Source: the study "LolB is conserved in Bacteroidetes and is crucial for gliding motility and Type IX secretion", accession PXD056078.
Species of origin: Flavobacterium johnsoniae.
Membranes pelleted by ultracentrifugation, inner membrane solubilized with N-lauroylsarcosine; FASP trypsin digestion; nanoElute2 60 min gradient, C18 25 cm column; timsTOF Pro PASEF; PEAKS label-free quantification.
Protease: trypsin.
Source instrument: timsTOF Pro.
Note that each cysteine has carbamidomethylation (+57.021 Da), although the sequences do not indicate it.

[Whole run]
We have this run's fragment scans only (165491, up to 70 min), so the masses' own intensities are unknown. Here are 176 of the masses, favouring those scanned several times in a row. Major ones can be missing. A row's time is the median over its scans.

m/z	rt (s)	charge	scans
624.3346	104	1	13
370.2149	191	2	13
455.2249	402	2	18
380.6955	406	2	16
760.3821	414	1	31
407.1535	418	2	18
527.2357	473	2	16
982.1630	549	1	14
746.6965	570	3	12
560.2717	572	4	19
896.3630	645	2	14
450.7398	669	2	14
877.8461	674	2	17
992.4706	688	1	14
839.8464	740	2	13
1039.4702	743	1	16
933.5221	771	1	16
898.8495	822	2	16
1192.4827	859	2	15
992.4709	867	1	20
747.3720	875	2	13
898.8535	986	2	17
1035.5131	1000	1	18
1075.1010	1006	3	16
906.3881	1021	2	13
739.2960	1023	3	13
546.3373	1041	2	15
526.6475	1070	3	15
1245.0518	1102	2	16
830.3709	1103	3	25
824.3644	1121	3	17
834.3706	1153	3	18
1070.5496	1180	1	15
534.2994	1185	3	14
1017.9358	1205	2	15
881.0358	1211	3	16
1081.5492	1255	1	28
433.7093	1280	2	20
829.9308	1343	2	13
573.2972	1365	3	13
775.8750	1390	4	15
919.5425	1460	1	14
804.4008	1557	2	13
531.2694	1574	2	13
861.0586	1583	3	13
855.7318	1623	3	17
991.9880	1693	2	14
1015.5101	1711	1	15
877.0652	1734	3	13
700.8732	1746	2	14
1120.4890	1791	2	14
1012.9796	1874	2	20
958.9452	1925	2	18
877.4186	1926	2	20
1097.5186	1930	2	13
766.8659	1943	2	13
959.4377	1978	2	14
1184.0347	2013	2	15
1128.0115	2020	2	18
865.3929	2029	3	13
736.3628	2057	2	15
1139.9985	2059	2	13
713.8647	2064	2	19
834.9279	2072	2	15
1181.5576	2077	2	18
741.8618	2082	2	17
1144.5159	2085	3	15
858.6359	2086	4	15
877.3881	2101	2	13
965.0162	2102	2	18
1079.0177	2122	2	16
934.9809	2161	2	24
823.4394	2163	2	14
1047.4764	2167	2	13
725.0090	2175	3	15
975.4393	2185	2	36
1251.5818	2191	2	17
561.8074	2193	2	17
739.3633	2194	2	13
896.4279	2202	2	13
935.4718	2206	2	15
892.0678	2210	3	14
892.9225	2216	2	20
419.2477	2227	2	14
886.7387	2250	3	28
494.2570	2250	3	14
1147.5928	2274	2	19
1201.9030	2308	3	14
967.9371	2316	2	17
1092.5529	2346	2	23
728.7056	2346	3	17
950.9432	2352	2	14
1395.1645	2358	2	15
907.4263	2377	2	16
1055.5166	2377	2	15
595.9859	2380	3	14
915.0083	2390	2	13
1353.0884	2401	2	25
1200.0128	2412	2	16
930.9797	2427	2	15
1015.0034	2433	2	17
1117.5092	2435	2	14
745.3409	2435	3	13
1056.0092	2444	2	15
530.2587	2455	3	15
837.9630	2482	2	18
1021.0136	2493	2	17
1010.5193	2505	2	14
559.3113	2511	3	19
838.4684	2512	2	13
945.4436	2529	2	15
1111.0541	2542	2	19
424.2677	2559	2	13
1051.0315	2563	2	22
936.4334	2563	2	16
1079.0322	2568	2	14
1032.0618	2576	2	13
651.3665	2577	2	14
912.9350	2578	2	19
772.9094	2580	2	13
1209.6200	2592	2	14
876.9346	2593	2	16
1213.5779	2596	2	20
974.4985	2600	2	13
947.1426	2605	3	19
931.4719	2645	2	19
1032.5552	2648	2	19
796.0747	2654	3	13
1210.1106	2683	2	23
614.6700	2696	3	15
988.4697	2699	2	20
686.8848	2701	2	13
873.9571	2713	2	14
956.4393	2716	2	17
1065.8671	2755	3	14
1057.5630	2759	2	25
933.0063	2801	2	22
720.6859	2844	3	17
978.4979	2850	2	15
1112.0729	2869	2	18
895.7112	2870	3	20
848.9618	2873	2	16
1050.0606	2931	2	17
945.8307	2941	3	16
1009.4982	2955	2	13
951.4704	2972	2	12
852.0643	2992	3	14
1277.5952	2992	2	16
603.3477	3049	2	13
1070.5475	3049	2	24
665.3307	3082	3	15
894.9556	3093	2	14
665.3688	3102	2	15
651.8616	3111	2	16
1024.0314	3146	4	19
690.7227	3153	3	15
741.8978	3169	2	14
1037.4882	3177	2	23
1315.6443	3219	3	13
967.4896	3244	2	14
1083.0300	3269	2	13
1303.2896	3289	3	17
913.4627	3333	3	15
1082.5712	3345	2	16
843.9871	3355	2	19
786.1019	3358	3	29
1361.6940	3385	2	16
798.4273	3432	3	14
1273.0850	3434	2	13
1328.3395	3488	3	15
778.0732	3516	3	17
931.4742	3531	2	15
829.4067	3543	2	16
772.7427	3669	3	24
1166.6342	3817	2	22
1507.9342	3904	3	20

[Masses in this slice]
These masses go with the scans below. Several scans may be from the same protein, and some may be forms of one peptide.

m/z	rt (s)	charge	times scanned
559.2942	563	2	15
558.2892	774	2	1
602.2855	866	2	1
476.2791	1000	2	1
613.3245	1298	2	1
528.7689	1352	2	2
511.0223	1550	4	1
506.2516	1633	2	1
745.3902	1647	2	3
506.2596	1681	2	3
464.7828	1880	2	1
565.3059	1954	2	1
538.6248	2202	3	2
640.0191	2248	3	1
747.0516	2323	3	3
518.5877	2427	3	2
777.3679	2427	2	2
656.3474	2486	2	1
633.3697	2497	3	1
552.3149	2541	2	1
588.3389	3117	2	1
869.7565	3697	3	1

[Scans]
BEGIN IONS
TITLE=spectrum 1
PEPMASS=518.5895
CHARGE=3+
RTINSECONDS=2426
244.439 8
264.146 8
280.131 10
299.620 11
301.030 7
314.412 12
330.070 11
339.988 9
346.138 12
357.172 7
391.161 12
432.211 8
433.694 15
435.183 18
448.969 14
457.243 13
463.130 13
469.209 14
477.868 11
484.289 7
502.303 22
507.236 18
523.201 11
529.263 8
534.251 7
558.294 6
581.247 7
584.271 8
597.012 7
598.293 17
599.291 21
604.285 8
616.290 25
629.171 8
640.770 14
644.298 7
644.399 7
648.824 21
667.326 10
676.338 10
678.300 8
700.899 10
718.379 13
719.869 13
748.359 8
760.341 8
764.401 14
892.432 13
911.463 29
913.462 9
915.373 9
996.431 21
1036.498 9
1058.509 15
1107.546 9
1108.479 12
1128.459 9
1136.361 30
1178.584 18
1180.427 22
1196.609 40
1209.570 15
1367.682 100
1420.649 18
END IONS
Peak identities: y4 = 502.303 | y6 = 764.401 | y7 = 911.463 | y9^2 = 598.293 | y10^2 = 648.824 | y11 = 1367.682 | y12^2 = 719.869 | b8^2 = 469.209 | y4-H2O = 484.289 | y9-NH3 = 1178.584 | int. FDQ = 391.161
Rank 1: DAATHFFFDQINK (very likely, 90%)
From: Alpha-2-macroglobulin domain protein (Fjoh_0415, A5FMW7)

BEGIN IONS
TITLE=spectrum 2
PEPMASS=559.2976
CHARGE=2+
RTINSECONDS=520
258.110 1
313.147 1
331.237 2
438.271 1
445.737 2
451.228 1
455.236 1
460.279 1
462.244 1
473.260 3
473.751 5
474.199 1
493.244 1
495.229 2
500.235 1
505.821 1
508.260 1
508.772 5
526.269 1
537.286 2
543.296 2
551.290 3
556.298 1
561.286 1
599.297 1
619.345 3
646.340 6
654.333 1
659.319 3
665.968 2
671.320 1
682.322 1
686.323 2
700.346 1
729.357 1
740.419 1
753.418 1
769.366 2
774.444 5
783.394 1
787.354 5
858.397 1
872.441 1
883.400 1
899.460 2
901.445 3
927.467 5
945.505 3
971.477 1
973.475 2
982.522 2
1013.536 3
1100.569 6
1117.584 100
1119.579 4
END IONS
Peak identities: y3 = 331.237 | y4 = 460.279 | y6 = 646.340 | y7 = 774.444 | y9 = 945.505 | y9^2 = 473.260 | y10^2 = 508.772 | b6 = 543.296 | b8 = 787.354 | b10 = 971.477 | b5-NH3 = 455.236 | b6-NH3 = 526.269 | b8-H2O = 769.366 | b9-NH3 = 883.400 | prec = 1117.584
Rank 1: TAGNKADEIAK (near certain, 99%)
From: Alpha-2-macroglobulin domain protein (Fjoh_0415, A5FMW7)

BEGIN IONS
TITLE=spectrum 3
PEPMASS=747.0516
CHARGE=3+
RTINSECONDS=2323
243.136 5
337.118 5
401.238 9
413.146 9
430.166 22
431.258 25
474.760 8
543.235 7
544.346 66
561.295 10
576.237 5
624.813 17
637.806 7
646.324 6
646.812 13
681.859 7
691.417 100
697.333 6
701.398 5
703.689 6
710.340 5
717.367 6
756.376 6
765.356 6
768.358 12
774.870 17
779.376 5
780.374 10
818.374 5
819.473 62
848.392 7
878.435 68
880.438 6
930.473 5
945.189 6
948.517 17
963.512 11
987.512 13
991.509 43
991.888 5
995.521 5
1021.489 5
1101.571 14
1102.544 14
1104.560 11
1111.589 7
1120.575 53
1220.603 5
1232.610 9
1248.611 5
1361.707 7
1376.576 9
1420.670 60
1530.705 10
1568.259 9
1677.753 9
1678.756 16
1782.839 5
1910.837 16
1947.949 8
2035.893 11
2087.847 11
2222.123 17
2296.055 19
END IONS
Peak identities: no assignments
Rank 1: none found

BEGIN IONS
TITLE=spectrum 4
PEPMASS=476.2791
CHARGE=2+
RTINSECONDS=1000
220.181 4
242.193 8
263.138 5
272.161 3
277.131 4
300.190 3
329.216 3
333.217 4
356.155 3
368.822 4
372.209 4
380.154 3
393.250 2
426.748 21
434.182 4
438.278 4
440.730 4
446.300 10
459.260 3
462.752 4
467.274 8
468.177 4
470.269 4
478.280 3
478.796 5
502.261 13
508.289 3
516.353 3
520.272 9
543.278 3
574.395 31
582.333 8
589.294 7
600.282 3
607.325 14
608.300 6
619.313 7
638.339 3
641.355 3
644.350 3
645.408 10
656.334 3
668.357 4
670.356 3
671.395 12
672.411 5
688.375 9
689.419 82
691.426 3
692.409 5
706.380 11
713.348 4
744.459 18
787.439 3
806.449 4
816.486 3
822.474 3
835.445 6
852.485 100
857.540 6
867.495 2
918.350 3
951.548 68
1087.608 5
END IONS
Peak identities: y3 = 333.217 | y4 = 446.300 | y5 = 574.395 | y6 = 689.419 | y7 = 852.485 | y7^2 = 426.748 | b2 = 263.138 | b6 = 706.380 | b6-H2O = 688.375 | b7-H2O = 787.439 | prec-H2O^2 = 467.274
Rank 1: VYDKLSVK (near certain, 99%)
From: Putative auto-transporter adhesin, head GIN domain (SAMN05444388_101928, A0A1M5HMU5)

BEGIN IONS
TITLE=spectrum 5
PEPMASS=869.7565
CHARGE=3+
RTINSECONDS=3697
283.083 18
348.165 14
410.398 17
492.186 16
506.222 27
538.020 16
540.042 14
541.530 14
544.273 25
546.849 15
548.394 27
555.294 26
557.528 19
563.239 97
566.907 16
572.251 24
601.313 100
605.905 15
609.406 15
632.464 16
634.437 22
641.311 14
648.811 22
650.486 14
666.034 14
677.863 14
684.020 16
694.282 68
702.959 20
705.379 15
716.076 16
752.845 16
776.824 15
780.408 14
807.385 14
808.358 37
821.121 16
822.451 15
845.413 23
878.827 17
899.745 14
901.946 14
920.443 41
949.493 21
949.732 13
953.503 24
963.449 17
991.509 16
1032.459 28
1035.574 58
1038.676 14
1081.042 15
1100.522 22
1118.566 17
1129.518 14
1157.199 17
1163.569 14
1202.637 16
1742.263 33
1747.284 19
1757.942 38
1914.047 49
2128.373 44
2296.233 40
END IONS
Peak identities: y4 = 506.222 | y5 = 563.239 | y6 = 694.282 | y8 = 920.443 | y11^2 = 601.313 | y16 = 1757.942 | b8 = 963.449 | b10 = 1163.569 | y10-NH3^2 = 544.273 | b9-H2O = 1032.459
Rank 1: TDQNIYDLSLNEPLAIIMGSEDR (very likely, 90%)
From: 23S rRNA (Guanosine2251-2'-O)-methyltransferase (SAMN05444388_103396, A0A1M5LAI9)

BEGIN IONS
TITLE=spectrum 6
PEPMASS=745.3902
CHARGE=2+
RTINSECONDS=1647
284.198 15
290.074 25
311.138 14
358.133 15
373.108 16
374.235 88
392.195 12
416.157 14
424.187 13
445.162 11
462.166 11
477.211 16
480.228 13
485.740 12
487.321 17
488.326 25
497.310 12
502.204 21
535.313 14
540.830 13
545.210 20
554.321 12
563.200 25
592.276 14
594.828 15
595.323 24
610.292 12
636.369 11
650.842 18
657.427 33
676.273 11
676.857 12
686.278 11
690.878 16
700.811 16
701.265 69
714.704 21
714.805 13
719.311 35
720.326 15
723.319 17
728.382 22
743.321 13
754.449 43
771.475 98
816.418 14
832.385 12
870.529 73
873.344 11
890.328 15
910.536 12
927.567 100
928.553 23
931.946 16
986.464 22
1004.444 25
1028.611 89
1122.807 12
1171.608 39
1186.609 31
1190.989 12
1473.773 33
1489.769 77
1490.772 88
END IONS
Peak identities: y3 = 374.235 | y4 = 487.321 | y6 = 657.427 | y7 = 771.475 | y8 = 870.529 | y9 = 927.567 | y10 = 1028.611 | y11^2 = 594.828 | b4 = 462.166 | b7 = 719.311 | y7-NH3 = 754.449 | y9-NH3 = 910.536 | y11-NH3 = 1171.608 | y12-NH3^2 = 650.842 | b5-H2O = 545.210 | b9-NH3 = 873.344 | prec = 1489.769 | int. GII = 284.198 | prec iso1 = 1490.772
Rank 1: TAECTGVNGIIVQK (near certain, 99%)
From: 23S rRNA (Guanosine2251-2'-O)-methyltransferase (SAMN05444388_103396, A0A1M5LAI9)

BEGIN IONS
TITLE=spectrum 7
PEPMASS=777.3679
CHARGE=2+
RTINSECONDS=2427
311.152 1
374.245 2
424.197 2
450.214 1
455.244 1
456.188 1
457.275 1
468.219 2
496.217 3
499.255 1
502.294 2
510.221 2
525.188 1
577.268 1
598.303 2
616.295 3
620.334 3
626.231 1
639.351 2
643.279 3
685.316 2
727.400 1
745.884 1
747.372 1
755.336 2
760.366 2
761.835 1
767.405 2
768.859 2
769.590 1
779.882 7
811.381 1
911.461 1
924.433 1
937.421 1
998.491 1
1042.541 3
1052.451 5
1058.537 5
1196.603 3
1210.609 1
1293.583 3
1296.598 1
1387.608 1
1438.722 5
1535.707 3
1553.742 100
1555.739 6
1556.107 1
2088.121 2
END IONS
The same neutral mass as scan 1, in a different charge state and at about the same time. The peaks in common include that scan's y4, y7 and y9^2.
Peak identities: y3 = 374.245 | y4 = 502.294 | y7 = 911.461 | y8 = 1058.537 | y9^2 = 598.303 | y12 = 1438.722 | b5 = 496.217 | b6 = 643.279 | b8 = 937.421 | b9 = 1052.451 | b11 = 1293.583 | y6-NH3 = 747.372 | a5 = 468.219 | prec-NH3^2 = 768.859 | prec = 1553.742
Rank 1: DAATHFFFDQINK (near certain, 99%)
From: Alpha-2-macroglobulin domain protein (Fjoh_0415, A5FMW7)

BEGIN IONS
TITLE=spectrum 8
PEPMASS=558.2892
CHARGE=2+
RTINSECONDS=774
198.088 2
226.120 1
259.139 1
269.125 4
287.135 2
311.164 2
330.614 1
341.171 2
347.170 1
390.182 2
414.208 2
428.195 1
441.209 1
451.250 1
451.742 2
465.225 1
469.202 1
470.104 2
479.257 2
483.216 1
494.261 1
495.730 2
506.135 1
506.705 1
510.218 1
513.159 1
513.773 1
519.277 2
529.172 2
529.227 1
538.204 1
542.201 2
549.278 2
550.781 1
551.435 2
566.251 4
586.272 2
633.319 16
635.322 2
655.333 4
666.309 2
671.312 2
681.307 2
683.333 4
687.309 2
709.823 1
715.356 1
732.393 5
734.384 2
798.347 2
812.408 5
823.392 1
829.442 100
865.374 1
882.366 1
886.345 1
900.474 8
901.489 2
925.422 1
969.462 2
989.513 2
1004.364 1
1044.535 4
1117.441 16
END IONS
Peak identities: y5 = 519.277 | y6 = 633.319 | y7 = 732.393 | y8 = 829.442 | y9 = 900.474 | y10^2 = 494.261 | y11 = 1044.535 | b4 = 287.135 | b11 = 969.462 | y7-NH3 = 715.356 | y8-NH3 = 812.408 | b3-H2O = 198.088 | b4-H2O = 269.125 | a4 = 259.139 | prec-H2O^2 = 549.278 | int. PVNGD = 483.216
Rank 1: AGSAPVNGDTVK (near certain, 99%)
From: 23S rRNA (Guanosine2251-2'-O)-methyltransferase (SAMN05444388_103396, A0A1M5LAI9)

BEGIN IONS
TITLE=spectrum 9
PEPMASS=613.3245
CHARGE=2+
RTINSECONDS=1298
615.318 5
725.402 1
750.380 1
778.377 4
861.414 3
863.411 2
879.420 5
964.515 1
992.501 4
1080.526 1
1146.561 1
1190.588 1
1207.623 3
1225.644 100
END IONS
Peak identities: b5 = 615.318 | b6 = 778.377 | b7 = 879.420 | b8 = 992.501 | b7-H2O = 861.414 | a6 = 750.380 | a8 = 964.515 | prec = 1225.644
Rank 1: TRDELYTLSK (very likely, 90%)
From: histidine kinase (Fjoh_2879, A5FFW7)

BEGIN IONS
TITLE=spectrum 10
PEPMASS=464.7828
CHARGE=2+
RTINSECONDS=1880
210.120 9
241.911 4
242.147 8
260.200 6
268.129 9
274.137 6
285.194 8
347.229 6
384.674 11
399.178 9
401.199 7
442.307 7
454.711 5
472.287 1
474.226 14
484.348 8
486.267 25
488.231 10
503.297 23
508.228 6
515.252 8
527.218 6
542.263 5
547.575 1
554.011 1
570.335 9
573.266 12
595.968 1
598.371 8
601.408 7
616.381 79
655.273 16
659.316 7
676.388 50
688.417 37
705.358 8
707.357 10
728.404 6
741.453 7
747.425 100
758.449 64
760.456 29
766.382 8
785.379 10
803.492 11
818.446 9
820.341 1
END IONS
Peak identities: y4 = 503.297 | y5 = 616.381 | y7 = 758.449 | b3 = 242.147 | y4-NH3 = 486.267 | y5-H2O = 598.371
Rank 1: GLAAITLNR (likely, 80%); or GLAALTLNR (long shot, 15%)
From: Alpha-2-macroglobulin domain protein (Fjoh_0415, A5FMW7)

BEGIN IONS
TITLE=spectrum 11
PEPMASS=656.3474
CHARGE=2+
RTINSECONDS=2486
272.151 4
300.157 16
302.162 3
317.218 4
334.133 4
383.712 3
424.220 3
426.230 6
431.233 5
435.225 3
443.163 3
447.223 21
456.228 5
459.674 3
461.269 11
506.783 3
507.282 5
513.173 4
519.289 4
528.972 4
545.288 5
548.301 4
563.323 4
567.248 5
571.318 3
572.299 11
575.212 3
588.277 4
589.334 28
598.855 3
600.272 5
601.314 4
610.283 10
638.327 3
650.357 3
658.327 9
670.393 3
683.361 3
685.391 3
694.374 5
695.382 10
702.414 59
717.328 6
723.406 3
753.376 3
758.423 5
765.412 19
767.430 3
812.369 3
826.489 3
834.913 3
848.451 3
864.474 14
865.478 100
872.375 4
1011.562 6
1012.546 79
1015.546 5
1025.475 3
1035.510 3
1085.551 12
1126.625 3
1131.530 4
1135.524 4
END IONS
Peak identities: y3 = 317.218 | y5 = 461.269 | y6 = 589.334 | y7 = 702.414 | y8 = 865.478 | y9 = 1012.546 | y9^2 = 506.783 | y10^2 = 563.323 | b3 = 300.157 | b4 = 447.223 | b5 = 610.283 | y6-H2O = 571.318 | y6-NH3 = 572.299 | y7-NH3 = 685.391 | y8-NH3 = 848.451 | int. IFY = 424.220
Rank 1: DAIFYLQGSGIK (near certain, 99%)
From: 23S rRNA (Guanosine2251-2'-O)-methyltransferase (SAMN05444388_103396, A0A1M5LAI9)

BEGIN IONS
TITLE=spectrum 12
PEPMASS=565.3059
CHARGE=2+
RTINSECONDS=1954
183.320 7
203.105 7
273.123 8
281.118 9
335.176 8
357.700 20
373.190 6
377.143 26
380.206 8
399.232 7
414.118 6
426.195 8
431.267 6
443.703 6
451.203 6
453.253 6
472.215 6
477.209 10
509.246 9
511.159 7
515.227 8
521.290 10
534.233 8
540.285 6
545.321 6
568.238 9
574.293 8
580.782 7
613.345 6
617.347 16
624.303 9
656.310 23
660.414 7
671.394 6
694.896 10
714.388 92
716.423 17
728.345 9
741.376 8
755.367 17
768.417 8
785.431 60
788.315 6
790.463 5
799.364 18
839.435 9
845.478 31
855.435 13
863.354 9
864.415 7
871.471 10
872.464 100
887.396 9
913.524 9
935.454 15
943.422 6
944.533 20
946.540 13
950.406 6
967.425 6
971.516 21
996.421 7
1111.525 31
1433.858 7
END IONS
Peak identities: y4 = 431.267 | y5 = 617.347 | y6 = 714.388 | y6^2 = 357.700 | y7 = 785.431 | y8 = 872.464 | y9 = 971.516 | y7-NH3 = 768.417 | y8-NH3 = 855.435
Rank 1: ASVSAPWLGNK (near certain, 99%)
From: NADH:flavin oxidoreductase/NADH oxidase (Fjoh_1165, A5FKS1)

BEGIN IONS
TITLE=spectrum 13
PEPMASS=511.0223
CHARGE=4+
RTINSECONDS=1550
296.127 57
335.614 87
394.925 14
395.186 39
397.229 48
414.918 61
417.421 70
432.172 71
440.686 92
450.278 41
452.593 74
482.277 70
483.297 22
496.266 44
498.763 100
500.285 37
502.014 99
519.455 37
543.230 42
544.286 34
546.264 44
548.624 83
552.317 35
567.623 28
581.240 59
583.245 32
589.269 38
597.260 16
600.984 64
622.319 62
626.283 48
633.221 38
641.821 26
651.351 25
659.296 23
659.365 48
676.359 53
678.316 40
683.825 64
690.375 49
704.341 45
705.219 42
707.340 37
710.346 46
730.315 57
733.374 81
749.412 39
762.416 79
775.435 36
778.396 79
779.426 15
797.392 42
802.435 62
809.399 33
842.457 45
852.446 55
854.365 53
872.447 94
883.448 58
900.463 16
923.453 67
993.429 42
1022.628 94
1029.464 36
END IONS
Peak identities: no assignments
Rank 1: unassigned

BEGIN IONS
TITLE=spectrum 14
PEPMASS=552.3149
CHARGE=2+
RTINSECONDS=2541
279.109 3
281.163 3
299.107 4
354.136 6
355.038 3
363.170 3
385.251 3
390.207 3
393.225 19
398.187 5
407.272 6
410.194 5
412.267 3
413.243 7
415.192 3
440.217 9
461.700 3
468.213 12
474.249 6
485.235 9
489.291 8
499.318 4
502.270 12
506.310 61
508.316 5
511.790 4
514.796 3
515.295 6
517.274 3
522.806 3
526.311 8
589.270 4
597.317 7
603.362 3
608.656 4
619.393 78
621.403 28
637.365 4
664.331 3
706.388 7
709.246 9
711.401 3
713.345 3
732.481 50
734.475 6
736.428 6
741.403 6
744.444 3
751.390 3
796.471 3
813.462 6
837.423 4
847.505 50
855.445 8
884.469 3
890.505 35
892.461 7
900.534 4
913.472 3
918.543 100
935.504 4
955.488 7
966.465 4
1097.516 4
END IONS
Peak identities: y3 = 393.225 | y4 = 506.310 | y5 = 619.393 | y6 = 732.481 | y7 = 847.505 | y8 = 918.543 | b5 = 485.235 | b7 = 711.401 | y8-H2O = 900.534 | y9-H2O^2 = 514.796 | y9-NH3^2 = 515.295 | b5-NH3 = 468.213 | int. ADLI = 413.243
Rank 1: GQADLILFAR (near certain, 99%)
From: NADH:flavin oxidoreductase/NADH oxidase (Fjoh_1165, A5FKS1)

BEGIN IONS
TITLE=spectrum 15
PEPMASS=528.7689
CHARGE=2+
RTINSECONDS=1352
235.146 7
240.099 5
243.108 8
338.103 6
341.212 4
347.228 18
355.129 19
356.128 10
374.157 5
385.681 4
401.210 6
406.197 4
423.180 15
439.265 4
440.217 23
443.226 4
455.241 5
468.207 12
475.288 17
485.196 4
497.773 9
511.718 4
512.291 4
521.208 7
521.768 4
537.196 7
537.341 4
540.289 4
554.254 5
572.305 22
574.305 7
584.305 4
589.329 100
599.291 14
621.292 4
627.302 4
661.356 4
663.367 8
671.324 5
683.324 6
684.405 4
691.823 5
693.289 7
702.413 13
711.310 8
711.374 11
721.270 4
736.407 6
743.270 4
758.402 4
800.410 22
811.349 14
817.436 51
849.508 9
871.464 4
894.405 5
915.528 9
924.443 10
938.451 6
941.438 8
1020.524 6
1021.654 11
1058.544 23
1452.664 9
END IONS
Peak identities: no assignments
Rank 1: none found

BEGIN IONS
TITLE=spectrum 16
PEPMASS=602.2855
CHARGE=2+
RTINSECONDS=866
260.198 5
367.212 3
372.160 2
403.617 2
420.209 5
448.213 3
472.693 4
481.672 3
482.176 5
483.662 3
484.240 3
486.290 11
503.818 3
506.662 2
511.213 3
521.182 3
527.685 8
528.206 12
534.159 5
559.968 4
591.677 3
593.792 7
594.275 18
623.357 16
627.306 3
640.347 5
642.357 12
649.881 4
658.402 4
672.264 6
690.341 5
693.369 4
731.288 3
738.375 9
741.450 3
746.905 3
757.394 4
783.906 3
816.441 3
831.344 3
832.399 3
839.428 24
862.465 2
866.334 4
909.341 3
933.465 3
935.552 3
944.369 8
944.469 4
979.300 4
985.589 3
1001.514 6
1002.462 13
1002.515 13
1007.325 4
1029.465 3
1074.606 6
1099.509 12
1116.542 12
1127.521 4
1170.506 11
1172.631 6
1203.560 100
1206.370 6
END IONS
Peak identities: y2 = 260.198 | y4 = 486.290 | y5 = 623.357 | y6 = 738.375 | y7 = 839.428 | y7^2 = 420.209 | y9 = 1116.542 | b8 = 944.369 | b8^2 = 472.693 | y9-NH3 = 1099.509 | prec = 1203.560
Rank 1: SNYTDHPEIK (near certain, 99%)
From: histidine kinase (Fjoh_2879, A5FFW7)

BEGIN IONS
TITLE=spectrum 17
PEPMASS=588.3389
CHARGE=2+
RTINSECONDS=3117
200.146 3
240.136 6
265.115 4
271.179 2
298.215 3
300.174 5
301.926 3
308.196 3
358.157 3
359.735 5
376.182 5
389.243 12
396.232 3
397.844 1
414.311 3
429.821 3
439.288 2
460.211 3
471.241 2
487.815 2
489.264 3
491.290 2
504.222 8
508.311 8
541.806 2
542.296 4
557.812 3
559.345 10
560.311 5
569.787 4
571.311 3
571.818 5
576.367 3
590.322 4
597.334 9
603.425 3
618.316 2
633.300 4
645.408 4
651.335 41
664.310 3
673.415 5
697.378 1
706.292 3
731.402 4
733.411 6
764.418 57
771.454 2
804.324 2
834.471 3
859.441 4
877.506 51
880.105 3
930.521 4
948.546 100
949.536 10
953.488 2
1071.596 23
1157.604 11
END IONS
Peak identities: y3 = 389.243 | y5 = 651.335 | y6 = 764.418 | y7 = 877.506 | y8 = 948.546 | y8-H2O = 930.521 | b5-NH3 = 508.311 | a3 = 271.179 | int. LAL = 298.215
Rank 1: NLALLFDLEK (near certain, 99%)
From: Alpha-2-macroglobulin domain protein (Fjoh_0415, A5FMW7)

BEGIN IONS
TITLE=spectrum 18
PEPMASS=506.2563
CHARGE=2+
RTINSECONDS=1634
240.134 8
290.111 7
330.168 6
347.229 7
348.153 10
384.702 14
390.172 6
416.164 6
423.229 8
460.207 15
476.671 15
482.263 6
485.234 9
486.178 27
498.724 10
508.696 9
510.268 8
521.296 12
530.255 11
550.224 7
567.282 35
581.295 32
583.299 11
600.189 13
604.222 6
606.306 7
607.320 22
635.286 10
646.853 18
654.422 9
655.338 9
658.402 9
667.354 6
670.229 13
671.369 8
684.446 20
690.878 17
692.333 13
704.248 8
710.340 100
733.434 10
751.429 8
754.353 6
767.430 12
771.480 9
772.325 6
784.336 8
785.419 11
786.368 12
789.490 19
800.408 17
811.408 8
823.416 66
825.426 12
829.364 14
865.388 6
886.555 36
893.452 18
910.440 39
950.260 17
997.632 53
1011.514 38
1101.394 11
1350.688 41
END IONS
Peak identities: y3 = 423.229 | y5 = 581.295 | y6 = 710.340 | y7 = 823.416 | y8 = 910.440 | b8 = 865.388 | y6-H2O = 692.333 | int. SLE = 330.168 | int. AFE = 348.153
Rank 1: TSLESAFEK (near certain, 99%)
From: Alpha-2-macroglobulin domain protein (Fjoh_0415, A5FMW7)

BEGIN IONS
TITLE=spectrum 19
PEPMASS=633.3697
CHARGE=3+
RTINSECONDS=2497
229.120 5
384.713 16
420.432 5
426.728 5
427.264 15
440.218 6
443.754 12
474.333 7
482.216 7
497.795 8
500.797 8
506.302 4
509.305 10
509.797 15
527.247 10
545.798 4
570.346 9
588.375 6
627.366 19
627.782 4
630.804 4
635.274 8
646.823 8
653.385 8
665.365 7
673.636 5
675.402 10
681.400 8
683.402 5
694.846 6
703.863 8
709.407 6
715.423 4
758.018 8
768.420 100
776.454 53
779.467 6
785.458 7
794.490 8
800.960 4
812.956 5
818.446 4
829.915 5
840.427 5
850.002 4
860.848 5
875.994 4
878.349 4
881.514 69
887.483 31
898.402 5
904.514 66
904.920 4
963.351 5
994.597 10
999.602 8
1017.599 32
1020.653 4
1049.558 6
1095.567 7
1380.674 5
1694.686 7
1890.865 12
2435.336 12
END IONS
Peak identities: y4 = 474.333 | y5 = 588.375 | y6 = 675.402 | y7 = 776.454 | y8 = 904.514 | y9 = 1017.599 | y9^2 = 509.305 | y14^2 = 785.458 | b7 = 768.420 | b7^2 = 384.713 | b8 = 881.514 | b9 = 994.597 | b9^2 = 497.795 | y8-NH3 = 887.483 | y8-H2O^2 = 443.754 | y9-H2O = 999.602 | y9-NH3^2 = 500.797 | prec-H2O^3 = 627.366 | int. DI = 229.120 | int. PIND = 440.218
Rank 1: SIKPINDIIQTSNIITK (near certain, 99%)
From: histidine kinase (Fjoh_2879, A5FFW7)

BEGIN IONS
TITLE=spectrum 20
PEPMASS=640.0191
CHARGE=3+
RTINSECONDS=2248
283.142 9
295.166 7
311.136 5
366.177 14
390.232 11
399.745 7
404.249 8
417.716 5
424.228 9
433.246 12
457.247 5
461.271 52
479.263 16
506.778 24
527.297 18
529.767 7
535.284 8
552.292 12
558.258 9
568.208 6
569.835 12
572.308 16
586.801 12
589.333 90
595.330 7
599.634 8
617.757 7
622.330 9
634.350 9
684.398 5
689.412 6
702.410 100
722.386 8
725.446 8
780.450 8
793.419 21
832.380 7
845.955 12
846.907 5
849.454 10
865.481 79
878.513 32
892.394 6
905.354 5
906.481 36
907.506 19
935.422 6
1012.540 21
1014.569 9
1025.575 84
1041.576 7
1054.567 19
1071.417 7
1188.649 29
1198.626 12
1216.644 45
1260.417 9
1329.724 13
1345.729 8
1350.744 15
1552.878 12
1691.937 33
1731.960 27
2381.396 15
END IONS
Relative to scan 11, the neutral mass is about 606.36 Da heavier. The peaks in common include scan 11's y5, y6, y7, y8, y9 and y9^2. Moved by the same mass: that scan's b5 to 1216.644 (b10 here).
Peak identities: y4 = 404.249 | y5 = 461.271 | y6 = 589.333 | y6^2 = 295.166 | y7 = 702.410 | y8 = 865.481 | y8^2 = 433.246 | y9 = 1012.540 | y9^2 = 506.778 | y14 = 1552.878 | b3 = 366.177 | b4 = 479.263 | b6 = 722.386 | b7 = 793.419 | b9^2 = 527.297 | b10 = 1216.644 | b11 = 1329.724 | y6-NH3 = 572.308 | y7-H2O = 684.398 | b10-H2O = 1198.626 | a10 = 1188.649 | prec-NH3^3 = 634.350
Rank 1: VEHIKDAIFYLQGSGIK (near certain, 99%)
From: 23S rRNA (Guanosine2251-2'-O)-methyltransferase (SAMN05444388_103396, A0A1M5LAI9)

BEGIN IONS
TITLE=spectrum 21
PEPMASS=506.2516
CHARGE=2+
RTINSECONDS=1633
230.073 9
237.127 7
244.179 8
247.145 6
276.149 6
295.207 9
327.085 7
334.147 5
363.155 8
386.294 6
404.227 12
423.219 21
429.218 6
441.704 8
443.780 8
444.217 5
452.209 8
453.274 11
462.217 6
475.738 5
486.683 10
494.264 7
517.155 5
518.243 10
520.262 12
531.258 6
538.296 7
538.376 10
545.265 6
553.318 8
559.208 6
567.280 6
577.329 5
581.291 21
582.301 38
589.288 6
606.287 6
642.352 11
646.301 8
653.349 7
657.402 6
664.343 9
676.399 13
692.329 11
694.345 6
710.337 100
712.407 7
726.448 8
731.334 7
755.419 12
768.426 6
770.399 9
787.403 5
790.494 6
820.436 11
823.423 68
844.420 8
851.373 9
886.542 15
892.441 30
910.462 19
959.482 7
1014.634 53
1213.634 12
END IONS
Same precursor as scan 18 and at about the same time. The peaks in common include that scan's y3, y5, y6 and y7.
Peak identities: y3 = 423.219 | y4 = 494.264 | y5 = 581.291 | y6 = 710.337 | y7 = 823.423 | y8 = 910.462 | b5 = 518.243 | b6 = 589.288 | y6-H2O = 692.329 | y8-H2O = 892.441
Rank 1: TSLESAFEK (near certain, 99%)
From: Alpha-2-macroglobulin domain protein (Fjoh_0415, A5FMW7)

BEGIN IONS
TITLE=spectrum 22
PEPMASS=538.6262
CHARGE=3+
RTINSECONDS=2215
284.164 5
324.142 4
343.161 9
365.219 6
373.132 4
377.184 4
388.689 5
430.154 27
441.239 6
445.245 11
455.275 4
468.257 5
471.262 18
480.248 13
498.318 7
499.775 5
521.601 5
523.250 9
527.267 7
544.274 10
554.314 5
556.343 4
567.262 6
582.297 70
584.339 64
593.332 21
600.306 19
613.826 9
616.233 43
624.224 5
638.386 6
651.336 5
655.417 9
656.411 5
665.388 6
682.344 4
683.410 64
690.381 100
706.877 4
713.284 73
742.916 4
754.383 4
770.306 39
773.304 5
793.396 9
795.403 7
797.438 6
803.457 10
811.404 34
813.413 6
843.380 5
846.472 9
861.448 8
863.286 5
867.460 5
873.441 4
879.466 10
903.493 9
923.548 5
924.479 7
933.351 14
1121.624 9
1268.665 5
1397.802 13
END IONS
Peak identities: y3 = 365.219 | y4 = 480.248 | y5 = 593.332 | y6 = 690.381 | y7 = 803.457 | y12 = 1397.802 | y13^2 = 742.916 | b5 = 600.306 | b7 = 811.404 | b8 = 924.479 | b4-H2O = 468.257 | b5-H2O = 582.297 | b7-H2O = 793.396 | int. PLDFA = 544.274
Rank 1: ESLRNPNLPLDFAK (near certain, 99%)
From: NADH:flavin oxidoreductase/NADH oxidase (Fjoh_1165, A5FKS1)

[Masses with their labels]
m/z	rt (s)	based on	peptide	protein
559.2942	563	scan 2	TAGNKADEIAK	Alpha-2-macroglobulin domain protein (A5FMW7)
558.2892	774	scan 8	AGSAPVNGDTVK	23S rRNA (Guanosine2251-2'-O)-methyltransferase (A0A1M5LAI9)
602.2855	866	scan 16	SNYTDHPEIK	histidine kinase (A5FFW7)
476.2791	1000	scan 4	VYDKLSVK	Putative auto-transporter adhesin, head GIN domain (A0A1M5HMU5)
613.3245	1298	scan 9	TRDELYTLSK	histidine kinase (A5FFW7)
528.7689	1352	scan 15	no label	-
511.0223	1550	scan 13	no label	-
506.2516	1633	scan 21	TSLESAFEK	Alpha-2-macroglobulin domain protein (A5FMW7)
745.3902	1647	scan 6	TAECTGVNGIIVQK	23S rRNA (Guanosine2251-2'-O)-methyltransferase (A0A1M5LAI9)
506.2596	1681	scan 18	TSLESAFEK	Alpha-2-macroglobulin domain protein (A5FMW7)
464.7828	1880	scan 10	GLAAITLNR (I or L uncertain)	Alpha-2-macroglobulin domain protein (A5FMW7)
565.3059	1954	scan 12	ASVSAPWLGNK	NADH:flavin oxidoreductase/NADH oxidase (A5FKS1)
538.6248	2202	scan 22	ESLRNPNLPLDFAK	NADH:flavin oxidoreductase/NADH oxidase (A5FKS1)
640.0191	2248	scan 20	VEHIKDAIFYLQGSGIK	23S rRNA (Guanosine2251-2'-O)-methyltransferase (A0A1M5LAI9)
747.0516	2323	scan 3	no label	-
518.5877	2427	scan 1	DAATHFFFDQINK	Alpha-2-macroglobulin domain protein (A5FMW7)
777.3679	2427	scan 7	DAATHFFFDQINK	Alpha-2-macroglobulin domain protein (A5FMW7)
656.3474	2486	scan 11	DAIFYLQGSGIK	23S rRNA (Guanosine2251-2'-O)-methyltransferase (A0A1M5LAI9)
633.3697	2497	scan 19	SIKPINDIIQTSNIITK	histidine kinase (A5FFW7)
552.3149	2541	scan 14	GQADLILFAR	NADH:flavin oxidoreductase/NADH oxidase (A5FKS1)
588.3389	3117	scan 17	NLALLFDLEK	Alpha-2-macroglobulin domain protein (A5FMW7)
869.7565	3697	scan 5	TDQNIYDLSLNEPLAIIMGSEDR	23S rRNA (Guanosine2251-2'-O)-methyltransferase (A0A1M5LAI9)

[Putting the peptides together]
- Scans 1, 2, 7, 10, 17, 18 and 21: 5 peptides of Alpha-2-macroglobulin domain protein (Fjoh_0415, A5FMW7). These scans cover residues 1610-1619, 1622-1630, 1670-1680, 1759-1767 and 2028-2040 of its 2084 residues.
- Scans 5, 6, 8, 11 and 20: 5 peptides of 23S rRNA (Guanosine2251-2'-O)-methyltransferase (SAMN05444388_103396, A0A1M5LAI9). These scans cover residues 129-154, 168-184 and 192-214 of its 257 residues.
- Scans 9, 16 and 19: 3 peptides of histidine kinase (Fjoh_2879, A5FFW7). These scans cover residues 187-203, 215-224 and 413-422 of its 466 residues.
- Scans 12, 14 and 22: 3 peptides of NADH:flavin oxidoreductase/NADH oxidase (Fjoh_1165, A5FKS1). These scans cover residues 108-118 and 316-339 of its 356 residues.